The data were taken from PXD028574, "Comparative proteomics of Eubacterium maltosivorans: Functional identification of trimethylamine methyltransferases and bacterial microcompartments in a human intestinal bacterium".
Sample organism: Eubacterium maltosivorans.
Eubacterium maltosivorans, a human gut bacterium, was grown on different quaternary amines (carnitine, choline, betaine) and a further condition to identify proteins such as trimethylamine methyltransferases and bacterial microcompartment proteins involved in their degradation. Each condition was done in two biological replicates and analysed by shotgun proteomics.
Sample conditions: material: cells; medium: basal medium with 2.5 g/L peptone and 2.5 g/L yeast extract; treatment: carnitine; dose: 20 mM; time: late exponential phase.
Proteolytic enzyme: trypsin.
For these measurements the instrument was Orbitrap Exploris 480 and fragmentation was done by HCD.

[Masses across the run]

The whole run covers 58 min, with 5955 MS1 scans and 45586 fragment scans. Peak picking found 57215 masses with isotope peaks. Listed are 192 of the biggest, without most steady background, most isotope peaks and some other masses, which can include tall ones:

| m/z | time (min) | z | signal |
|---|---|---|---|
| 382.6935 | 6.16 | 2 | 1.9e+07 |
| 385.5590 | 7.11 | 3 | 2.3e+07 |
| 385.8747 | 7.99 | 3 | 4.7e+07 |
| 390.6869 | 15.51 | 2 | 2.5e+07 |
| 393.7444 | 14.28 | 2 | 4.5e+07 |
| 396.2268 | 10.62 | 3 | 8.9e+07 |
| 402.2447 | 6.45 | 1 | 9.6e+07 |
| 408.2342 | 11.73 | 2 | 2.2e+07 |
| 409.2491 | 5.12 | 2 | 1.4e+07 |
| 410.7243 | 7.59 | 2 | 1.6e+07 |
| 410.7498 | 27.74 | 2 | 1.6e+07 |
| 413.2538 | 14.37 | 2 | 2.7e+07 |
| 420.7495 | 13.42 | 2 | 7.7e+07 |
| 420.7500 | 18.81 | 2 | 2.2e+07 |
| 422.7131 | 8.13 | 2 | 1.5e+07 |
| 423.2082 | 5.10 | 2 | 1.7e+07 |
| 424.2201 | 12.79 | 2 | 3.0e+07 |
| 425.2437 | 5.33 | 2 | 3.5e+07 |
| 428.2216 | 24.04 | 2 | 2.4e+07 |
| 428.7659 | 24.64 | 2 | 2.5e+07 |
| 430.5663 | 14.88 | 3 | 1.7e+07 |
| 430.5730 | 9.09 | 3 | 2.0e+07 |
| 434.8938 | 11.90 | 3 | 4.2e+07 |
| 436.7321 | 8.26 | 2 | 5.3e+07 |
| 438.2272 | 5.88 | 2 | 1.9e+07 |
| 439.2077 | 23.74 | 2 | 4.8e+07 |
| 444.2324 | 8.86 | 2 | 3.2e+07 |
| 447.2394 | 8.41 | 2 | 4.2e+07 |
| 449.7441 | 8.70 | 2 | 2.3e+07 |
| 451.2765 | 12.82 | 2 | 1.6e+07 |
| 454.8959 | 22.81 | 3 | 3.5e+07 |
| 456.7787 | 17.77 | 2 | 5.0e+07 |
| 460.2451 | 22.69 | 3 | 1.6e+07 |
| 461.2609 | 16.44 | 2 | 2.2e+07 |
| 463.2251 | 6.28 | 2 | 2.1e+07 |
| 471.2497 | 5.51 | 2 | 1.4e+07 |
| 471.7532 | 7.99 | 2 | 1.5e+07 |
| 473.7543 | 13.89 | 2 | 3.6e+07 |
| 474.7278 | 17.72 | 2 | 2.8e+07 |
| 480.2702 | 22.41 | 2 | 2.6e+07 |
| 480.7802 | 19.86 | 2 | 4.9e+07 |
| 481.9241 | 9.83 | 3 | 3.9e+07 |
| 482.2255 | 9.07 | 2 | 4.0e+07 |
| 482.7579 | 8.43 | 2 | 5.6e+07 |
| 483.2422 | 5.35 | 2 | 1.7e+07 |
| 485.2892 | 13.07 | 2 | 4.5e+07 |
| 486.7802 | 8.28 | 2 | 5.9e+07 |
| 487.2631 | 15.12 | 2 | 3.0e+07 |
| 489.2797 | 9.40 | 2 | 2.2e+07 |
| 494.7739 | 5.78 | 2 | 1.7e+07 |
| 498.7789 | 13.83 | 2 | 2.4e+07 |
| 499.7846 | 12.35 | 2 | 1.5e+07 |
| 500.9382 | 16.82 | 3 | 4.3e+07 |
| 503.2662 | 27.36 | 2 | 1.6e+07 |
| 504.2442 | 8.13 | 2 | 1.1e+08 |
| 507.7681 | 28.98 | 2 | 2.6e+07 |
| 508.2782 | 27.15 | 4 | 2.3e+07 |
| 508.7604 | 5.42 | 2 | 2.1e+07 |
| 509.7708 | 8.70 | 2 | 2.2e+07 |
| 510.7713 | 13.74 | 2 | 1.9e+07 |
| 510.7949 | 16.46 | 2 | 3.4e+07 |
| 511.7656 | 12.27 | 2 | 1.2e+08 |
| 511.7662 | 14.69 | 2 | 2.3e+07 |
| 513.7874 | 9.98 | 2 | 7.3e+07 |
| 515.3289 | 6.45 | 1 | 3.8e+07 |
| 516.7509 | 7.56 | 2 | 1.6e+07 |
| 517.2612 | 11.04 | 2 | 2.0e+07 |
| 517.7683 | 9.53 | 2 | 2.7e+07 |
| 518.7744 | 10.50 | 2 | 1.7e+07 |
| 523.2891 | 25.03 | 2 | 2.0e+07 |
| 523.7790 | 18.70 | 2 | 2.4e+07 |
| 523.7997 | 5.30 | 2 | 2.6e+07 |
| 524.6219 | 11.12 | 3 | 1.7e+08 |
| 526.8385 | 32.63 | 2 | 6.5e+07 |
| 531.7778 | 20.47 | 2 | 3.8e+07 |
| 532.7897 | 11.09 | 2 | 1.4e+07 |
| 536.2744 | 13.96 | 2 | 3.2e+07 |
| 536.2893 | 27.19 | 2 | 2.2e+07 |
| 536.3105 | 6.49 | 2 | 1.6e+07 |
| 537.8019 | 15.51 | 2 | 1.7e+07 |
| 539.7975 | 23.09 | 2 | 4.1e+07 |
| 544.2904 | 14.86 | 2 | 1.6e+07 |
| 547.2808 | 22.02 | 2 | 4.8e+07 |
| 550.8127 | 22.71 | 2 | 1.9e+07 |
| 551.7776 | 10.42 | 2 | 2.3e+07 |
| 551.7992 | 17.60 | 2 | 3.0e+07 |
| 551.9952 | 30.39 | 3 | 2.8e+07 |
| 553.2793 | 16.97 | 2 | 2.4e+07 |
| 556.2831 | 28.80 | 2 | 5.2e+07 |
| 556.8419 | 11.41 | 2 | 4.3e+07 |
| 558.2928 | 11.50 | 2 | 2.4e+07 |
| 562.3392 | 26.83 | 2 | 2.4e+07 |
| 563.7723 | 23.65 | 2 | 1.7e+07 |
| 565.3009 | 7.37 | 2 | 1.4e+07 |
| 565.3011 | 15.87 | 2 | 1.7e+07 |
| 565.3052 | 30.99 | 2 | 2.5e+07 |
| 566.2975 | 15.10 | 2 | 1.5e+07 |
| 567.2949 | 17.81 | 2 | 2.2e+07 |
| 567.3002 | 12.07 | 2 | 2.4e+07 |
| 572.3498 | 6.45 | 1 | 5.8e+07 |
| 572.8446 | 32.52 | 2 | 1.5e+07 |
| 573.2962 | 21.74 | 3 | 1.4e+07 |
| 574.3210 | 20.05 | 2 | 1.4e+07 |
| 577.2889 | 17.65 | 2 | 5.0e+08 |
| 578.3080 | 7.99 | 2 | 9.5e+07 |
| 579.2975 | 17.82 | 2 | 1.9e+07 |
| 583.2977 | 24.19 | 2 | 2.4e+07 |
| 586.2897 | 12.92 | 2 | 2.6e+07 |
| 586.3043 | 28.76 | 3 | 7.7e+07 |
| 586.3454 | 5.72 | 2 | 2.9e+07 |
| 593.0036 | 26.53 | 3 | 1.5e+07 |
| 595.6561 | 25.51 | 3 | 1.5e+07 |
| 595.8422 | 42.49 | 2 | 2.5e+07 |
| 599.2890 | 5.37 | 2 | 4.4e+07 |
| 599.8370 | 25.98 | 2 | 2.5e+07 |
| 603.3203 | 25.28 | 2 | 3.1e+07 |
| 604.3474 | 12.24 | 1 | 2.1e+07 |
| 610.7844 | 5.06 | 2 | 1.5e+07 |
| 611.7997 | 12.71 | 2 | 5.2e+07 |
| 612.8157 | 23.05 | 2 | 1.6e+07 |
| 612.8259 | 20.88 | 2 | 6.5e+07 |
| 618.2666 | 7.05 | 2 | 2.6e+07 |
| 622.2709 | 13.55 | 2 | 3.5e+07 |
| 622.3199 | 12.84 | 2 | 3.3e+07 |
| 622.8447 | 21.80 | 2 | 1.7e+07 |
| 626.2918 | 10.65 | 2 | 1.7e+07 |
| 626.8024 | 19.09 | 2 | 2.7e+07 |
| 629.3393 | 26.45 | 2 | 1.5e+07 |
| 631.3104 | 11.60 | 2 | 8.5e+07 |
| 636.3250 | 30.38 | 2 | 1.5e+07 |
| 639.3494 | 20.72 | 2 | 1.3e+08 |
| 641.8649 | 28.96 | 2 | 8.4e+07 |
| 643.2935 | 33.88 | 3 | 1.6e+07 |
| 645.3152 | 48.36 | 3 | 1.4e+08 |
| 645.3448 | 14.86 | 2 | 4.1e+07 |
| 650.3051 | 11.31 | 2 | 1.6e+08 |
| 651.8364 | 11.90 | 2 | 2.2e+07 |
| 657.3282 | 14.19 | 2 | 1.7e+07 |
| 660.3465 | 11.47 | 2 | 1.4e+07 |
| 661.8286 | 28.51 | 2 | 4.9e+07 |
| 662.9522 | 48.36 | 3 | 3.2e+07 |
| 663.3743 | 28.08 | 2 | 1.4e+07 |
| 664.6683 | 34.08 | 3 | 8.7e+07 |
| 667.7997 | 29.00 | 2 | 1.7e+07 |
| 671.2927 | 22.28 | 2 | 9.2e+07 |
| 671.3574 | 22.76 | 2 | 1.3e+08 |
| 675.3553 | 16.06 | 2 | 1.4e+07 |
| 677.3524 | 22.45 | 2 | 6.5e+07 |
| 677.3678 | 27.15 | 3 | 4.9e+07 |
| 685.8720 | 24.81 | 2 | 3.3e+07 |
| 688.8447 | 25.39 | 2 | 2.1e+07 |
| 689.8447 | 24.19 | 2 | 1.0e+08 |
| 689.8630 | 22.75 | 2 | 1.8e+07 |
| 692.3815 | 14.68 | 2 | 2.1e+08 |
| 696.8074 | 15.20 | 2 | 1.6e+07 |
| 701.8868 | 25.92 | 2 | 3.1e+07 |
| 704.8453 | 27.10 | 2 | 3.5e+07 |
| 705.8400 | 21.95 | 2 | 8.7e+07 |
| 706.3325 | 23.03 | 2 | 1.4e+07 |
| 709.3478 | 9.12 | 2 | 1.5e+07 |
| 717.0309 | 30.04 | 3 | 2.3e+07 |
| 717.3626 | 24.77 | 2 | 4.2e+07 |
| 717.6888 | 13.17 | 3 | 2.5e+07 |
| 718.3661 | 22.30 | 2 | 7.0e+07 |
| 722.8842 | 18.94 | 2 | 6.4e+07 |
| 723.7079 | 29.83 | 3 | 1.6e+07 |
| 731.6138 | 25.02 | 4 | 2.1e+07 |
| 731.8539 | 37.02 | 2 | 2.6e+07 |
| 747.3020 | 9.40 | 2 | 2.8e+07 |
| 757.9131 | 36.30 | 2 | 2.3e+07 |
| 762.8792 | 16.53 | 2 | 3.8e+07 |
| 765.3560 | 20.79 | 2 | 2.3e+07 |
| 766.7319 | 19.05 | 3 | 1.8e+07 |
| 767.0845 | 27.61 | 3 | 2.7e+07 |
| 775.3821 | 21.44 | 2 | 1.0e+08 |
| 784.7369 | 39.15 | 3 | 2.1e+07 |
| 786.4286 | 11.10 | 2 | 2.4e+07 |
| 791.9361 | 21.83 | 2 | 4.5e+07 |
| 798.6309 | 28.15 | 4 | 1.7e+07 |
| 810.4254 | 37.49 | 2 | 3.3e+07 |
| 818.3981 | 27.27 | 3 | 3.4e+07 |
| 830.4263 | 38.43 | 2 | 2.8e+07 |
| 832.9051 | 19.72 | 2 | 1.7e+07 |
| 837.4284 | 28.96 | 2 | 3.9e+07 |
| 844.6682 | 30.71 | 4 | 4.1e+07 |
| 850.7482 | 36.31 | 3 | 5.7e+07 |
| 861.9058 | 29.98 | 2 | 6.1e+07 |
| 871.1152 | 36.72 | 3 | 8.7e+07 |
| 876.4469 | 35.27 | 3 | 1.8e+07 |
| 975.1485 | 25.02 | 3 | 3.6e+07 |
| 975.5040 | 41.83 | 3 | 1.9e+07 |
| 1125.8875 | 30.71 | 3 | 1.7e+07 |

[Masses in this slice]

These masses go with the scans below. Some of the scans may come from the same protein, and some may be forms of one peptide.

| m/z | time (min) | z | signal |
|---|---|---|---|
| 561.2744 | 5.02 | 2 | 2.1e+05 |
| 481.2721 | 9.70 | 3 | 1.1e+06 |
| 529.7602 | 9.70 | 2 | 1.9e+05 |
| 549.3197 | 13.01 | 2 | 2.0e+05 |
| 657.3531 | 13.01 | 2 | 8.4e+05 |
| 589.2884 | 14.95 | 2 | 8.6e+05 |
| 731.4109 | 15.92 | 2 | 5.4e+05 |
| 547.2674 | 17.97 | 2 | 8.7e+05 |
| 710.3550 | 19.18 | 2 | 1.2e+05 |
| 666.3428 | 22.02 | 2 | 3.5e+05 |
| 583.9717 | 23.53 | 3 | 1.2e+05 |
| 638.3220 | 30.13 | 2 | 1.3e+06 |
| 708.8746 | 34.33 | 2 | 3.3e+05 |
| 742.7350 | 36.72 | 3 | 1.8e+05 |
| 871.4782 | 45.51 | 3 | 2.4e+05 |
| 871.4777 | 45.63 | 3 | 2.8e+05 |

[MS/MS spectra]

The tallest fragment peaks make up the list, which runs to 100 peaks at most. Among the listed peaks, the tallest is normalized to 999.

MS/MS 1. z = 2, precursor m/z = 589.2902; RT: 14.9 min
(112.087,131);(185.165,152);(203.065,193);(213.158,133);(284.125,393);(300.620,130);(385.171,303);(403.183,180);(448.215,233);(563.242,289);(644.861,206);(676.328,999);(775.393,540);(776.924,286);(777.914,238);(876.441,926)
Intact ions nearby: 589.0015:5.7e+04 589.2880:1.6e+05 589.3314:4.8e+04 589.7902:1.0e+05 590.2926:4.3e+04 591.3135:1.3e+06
Suggested sequence: DSVTVLDESGR (very high, 99%)
Ion assignments: y4+ = 448.215 | y5+ = 563.242 | y6+ = 676.328 | y7+ = 775.393 | y8+ = 876.441 | b2+ = 203.065 | b4+ = 403.183 | b3-H2O+ = 284.125 | b4-H2O+ = 385.171 | internal-VL-CO = 185.165 | internal-VL = 213.158 | imm R-NH3 = 112.087

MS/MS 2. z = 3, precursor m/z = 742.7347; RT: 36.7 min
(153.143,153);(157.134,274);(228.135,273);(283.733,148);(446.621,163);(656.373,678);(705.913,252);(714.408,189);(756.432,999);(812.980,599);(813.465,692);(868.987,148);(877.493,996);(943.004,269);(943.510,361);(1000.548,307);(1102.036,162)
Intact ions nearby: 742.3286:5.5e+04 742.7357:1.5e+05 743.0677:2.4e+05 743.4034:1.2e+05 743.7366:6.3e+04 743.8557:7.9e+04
Suggested sequence: INNMEITVPEGITVLEAARR (high, 90%)
Ion assignments: y12++ = 656.373 | y13++ = 705.913 | y14++ = 756.432 | y15++ = 812.980 | y16++ = 877.493 | y17++ = 943.004 | b2+ = 228.135 | y16-NH3++ = 868.987 | y17++ M+1 = 943.510

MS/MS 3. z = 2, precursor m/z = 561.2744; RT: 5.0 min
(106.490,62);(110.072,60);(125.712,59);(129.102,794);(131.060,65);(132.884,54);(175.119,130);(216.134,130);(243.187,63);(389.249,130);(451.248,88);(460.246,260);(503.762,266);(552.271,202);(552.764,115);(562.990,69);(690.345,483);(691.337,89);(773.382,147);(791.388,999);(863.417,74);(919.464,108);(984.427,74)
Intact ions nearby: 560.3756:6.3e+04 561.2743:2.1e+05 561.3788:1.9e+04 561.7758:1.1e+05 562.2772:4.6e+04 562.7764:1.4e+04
Suggested sequence: DSKTEGDTLR (very high, 99%)
Ion assignments: y1+ = 175.119 | y3+ = 389.249 | y6+ = 690.345 | y7+ = 791.388 | y8++ = 460.246 | y9++ = 503.762 | y7-H2O+ = 773.382 | precursor-H2O++ = 552.271 | precursor-NH3++ = 552.764 | internal-SK = 216.134

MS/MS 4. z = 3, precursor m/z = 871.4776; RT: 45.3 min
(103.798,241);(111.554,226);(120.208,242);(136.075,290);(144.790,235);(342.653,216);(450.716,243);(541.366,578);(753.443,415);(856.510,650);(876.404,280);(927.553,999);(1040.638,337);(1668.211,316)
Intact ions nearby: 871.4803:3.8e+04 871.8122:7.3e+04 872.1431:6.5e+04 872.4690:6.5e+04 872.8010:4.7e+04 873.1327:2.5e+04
Suggested sequence: KDSPLIVGLGEGENYIASDIPAILK (low, 60%)
Ion assignments: y5+ = 541.366 | y8+ = 856.510 | y9+ = 927.553 | y10+ = 1040.638 | b7+ = 753.443 | imm Y = 136.075

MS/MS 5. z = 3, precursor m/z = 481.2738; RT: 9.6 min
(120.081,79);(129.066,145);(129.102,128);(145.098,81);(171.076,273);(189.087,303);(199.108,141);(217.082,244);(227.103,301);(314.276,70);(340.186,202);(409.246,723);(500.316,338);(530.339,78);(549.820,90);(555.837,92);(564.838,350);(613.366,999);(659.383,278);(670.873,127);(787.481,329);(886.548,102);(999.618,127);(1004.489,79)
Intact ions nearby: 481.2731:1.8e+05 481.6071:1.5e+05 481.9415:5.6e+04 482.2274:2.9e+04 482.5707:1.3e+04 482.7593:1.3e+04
Suggested sequence: TDPELVKENIRK (very high, 99%)
Ion assignments: y4+ = 530.339 | y5+ = 659.383 | y6+ = 787.481 | y7+ = 886.548 | y8+ = 999.618 | y8++ = 500.316 | y9++ = 564.838 | y10++ = 613.366 | y10+++ = 409.246 | y11++ = 670.873 | b2+ = 217.082 | y1-H2O+ = 129.102 | y9-H2O++ = 555.837 | a2+ = 189.087 | internal-PE-CO = 199.108 | internal-PE = 227.103 | internal-PEL = 340.186

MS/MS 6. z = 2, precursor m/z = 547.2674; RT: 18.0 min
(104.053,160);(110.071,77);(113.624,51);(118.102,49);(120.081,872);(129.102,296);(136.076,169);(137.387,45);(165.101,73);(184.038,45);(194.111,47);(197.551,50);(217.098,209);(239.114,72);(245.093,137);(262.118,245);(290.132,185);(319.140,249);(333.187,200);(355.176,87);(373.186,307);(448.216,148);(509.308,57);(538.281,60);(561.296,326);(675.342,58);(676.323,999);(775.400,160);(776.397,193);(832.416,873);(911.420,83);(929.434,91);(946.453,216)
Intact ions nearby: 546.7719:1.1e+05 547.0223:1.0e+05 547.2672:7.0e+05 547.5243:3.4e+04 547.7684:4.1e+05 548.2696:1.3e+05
Suggested sequence: FNGVDLDSAR (very high, 99%)
Ion assignments: y3+ = 333.187 | y4+ = 448.216 | y5+ = 561.296 | y6+ = 676.323 | y7+ = 775.400 | y8+ = 832.416 | y9+ = 946.453 | b2+ = 262.118 | b3+ = 319.140 | y9-NH3+ = 929.434 | b2-NH3+ = 245.093 | imm F = 120.081

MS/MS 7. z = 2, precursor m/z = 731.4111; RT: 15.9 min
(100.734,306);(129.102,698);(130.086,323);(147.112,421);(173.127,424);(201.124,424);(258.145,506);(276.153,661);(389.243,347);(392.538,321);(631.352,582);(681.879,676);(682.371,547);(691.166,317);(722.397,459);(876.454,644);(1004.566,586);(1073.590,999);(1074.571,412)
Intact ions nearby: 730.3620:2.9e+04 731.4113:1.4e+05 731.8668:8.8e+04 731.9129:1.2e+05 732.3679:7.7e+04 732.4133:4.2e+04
Suggested sequence: VTSGLKDTSALIEK (very high, 99%)
Ion assignments: y1+ = 147.112 | y2+ = 276.153 | y3+ = 389.243 | y8+ = 876.454 | y9+ = 1004.566 | y12++ = 631.352 | y13++ = 681.879 | b2+ = 201.124 | b11+ = 1073.590 | y1-H2O+ = 129.102 | y1-NH3+ = 130.086 | y2-H2O+ = 258.145 | a2+ = 173.127 | precursor-H2O++ = 722.397

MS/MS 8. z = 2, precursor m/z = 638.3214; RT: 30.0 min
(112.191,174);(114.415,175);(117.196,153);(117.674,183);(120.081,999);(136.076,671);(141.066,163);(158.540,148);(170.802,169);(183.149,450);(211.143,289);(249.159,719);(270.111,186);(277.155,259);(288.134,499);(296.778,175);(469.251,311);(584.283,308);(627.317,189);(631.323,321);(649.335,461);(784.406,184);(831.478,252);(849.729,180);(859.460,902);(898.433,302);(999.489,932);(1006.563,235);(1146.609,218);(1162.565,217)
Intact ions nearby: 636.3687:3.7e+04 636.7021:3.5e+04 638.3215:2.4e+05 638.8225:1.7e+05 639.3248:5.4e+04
Suggested sequence: LYTNTVDFFR (very high, 99%)
Ion assignments: y3+ = 469.251 | y4+ = 584.283 | y6+ = 784.406 | y7+ = 898.433 | y8+ = 999.489 | y9+ = 1162.565 | b2+ = 277.155 | a2+ = 249.159 | imm F = 120.081 | imm Y = 136.076

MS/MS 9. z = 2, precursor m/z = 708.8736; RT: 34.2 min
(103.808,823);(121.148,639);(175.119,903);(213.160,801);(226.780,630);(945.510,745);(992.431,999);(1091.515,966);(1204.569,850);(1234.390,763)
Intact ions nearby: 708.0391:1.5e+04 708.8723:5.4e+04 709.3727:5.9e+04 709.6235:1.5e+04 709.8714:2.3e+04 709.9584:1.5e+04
Suggested sequence: LVLVDEVVEMDR (high, 90%)
Ion assignments: y1+ = 175.119 | y8+ = 992.431 | y9+ = 1091.515 | y10+ = 1204.569 | b2+ = 213.160

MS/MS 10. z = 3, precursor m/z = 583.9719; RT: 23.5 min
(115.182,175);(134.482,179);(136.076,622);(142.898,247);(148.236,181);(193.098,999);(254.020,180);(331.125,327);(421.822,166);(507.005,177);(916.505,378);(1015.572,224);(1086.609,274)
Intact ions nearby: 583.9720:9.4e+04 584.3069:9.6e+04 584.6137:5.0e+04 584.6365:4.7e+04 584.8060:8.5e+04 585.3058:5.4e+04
Suggested sequence: GYDSAGIAVLDKDNAIK (low, 60%)
Ion assignments: y8+ = 916.505 | y9+ = 1015.572 | y10+ = 1086.609 | a2+ = 193.098 | internal-DSAG = 331.125 | imm Y = 136.076

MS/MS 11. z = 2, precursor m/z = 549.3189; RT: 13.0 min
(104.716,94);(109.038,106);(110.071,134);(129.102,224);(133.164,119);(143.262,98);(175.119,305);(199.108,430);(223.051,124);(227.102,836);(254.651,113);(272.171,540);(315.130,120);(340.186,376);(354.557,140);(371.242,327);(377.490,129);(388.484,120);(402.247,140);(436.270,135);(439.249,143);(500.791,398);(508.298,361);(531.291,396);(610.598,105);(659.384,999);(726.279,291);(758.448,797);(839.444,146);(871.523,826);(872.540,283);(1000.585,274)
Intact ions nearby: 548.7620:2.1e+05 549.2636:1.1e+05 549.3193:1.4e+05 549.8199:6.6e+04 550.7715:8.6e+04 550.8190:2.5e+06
Suggested sequence: PELVKENIR (very high, 99%)
Ion assignments: y1+ = 175.119 | y3+ = 402.247 | y4+ = 531.291 | y5+ = 659.384 | y6+ = 758.448 | y7+ = 871.523 | y7++ = 436.270 | y8+ = 1000.585 | y8++ = 500.791 | b2+ = 227.102 | b3+ = 340.186 | b4+ = 439.249 | a2+ = 199.108

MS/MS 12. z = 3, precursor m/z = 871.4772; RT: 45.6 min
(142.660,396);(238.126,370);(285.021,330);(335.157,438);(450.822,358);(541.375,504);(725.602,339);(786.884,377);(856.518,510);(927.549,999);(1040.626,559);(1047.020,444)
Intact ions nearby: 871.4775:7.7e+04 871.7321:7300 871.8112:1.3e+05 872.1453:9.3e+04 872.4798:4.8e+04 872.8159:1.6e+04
Suggested sequence: KDSPLIVGLGEGENYIASDIPAILK (low, 60%)
Ion assignments: y5+ = 541.375 | y8+ = 856.518 | y9+ = 927.549 | y10+ = 1040.626 | b15++ = 786.884

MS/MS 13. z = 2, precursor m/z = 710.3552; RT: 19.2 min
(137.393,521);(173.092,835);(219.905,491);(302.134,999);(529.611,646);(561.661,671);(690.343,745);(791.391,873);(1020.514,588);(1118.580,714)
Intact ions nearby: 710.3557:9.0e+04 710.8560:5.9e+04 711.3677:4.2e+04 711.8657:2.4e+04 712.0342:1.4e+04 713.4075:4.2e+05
Suggested sequence: TAEVEVTPDMTVK (high, 90%)
Ion assignments: y6+ = 690.343 | y7+ = 791.391 | y10+ = 1118.580 | b2+ = 173.092 | b3+ = 302.134

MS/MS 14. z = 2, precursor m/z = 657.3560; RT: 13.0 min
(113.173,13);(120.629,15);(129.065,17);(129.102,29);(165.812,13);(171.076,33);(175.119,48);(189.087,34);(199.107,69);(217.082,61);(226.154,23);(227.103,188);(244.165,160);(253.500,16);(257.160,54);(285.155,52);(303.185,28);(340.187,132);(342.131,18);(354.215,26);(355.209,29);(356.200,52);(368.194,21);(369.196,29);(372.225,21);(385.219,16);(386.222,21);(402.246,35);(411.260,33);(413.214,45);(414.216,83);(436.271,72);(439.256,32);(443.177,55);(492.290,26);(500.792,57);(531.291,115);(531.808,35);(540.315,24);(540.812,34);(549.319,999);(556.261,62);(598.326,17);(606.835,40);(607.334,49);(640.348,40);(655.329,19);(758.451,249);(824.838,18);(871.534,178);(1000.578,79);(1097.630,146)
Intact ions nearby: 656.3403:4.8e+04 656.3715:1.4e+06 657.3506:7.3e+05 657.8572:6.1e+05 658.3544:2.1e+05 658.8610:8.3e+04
Compared with scan 5, the neutral mass is about 128.10 Da lighter. The peaks in common include that scan's b2+. Moved by the same mass, divided by the ion's charge: scan 5's y4+ to 402.246 (y3+ here), y5+ to 531.291 (y4+ here), y7+ to 758.451 (y6+ here), y8+ to 871.534 (y7+ here), y8++ to 436.271 (y7++ here).
Suggested sequence: TDPELVKENIR (very high, 99%)
Ion assignments: y1+ = 175.119 | y3+ = 402.246 | y4+ = 531.291 | y6+ = 758.451 | y7+ = 871.534 | y7++ = 436.271 | y8+ = 1000.578 | y8++ = 500.792 | y9+ = 1097.630 | y9++ = 549.319 | y10++ = 606.835 | b2+ = 217.082 | b4+ = 443.177 | b5+ = 556.261 | b6+ = 655.329 | y3-NH3+ = 385.219 | y9-H2O++ = 540.315 | a2+ = 189.087 | internal-PE-CO = 199.107 | internal-PE = 227.103 | internal-PEL = 340.187 | internal-DPE = 342.131 | internal-PELV = 439.256 | y10++ M+1 = 607.334

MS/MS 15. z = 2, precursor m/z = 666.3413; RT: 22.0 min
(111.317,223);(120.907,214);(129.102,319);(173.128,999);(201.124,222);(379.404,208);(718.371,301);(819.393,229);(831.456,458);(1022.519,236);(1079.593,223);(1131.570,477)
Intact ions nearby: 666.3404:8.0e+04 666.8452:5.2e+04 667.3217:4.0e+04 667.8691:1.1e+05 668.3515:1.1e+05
Suggested sequence: SINDALNAVDATK (high, 90%)
Ion assignments: y7+ = 718.371 | y8+ = 831.456 | y11+ = 1131.570 | b2+ = 201.124 | y1-H2O+ = 129.102 | a2+ = 173.128

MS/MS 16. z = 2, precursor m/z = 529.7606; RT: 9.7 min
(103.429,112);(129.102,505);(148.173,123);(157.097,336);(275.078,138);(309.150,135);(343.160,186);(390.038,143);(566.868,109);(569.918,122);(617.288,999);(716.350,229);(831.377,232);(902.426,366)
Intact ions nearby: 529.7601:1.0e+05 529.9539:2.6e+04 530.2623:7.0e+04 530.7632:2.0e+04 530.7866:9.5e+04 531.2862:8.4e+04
Suggested sequence: GVADVPTEDR (high, 90%)
Ion assignments: y5+ = 617.288 | y5++ = 309.150 | y6+ = 716.350 | y7+ = 831.377 | y8+ = 902.426 | b2+ = 157.097 | b4+ = 343.160 | a2+ = 129.102

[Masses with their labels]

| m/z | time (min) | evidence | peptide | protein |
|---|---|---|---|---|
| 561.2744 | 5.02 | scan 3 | DSKTEGDTLR | Serine--tRNA ligase (A0A4P9C692) |
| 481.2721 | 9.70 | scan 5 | TDPELVKENIRK | Serine--tRNA ligase (A0A4P9C692) |
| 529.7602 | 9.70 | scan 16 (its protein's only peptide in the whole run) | GVADVPTEDR | 4-hydroxybutyryl-CoA dehydratase (A0A4P9CB82) (rests on one peptide) |
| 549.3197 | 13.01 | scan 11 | PELVKENIR | Serine--tRNA ligase (A0A4P9C692) |
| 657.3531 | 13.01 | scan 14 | TDPELVKENIR | Serine--tRNA ligase (A0A4P9C692) |
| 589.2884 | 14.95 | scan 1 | DSVTVLDESGR | glmS |
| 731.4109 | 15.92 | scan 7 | VTSGLKDTSALIEK | glmS |
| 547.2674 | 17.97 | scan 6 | FNGVDLDSAR | Serine--tRNA ligase (A0A4P9C692) |
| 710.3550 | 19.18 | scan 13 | TAEVEVTPDMTVK | Ferredoxin (A0A4V1GME3) |
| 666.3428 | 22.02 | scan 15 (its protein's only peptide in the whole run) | SINDALNAVDATK | DUF1858 domain-containing protein (A0A4P9C5V4) (rests on one peptide) |
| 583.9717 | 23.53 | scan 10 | GYDSAGIAVLDKDNAIK (uncertain) | glmS, if the peptide is right |
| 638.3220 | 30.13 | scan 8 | LYTNTVDFFR | Serine--tRNA ligase (A0A4P9C692) |
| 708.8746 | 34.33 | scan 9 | LVLVDEVVEMDR | Serine--tRNA ligase (A0A4P9C692) |
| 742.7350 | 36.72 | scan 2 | INNMEITVPEGITVLEAARR | Ferredoxin (A0A4V1GME3) |
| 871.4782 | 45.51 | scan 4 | KDSPLIVGLGEGENYIASDIPAILK (uncertain) | glmS, if the peptide is right |
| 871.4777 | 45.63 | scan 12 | KDSPLIVGLGEGENYIASDIPAILK (uncertain) | glmS, if the peptide is right |

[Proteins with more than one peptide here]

- Scans 1 and 7: 2 peptides of Glutamine--fructose-6-phosphate aminotransferase [isomerizing] (glmS, A0A4P9CAF1). These scans cover residues 218-228 and 433-446 of its 608 residues. Scans 4, 10 and 12 may belong here too.
- Scans 2 and 13: 2 peptides of Ferredoxin (CPZ25_017175, A0A4V1GME3). These scans cover residues 10-29 and 459-471 of its 583 residues.
- Scans 3, 5, 6, 8, 9, 11 and 14: 7 peptides of Serine--tRNA ligase (CPZ25_006540, A0A4P9C692). These scans cover residues 9-20, 27-38, 42-51, 151-160 and 305-314 of its 426 residues.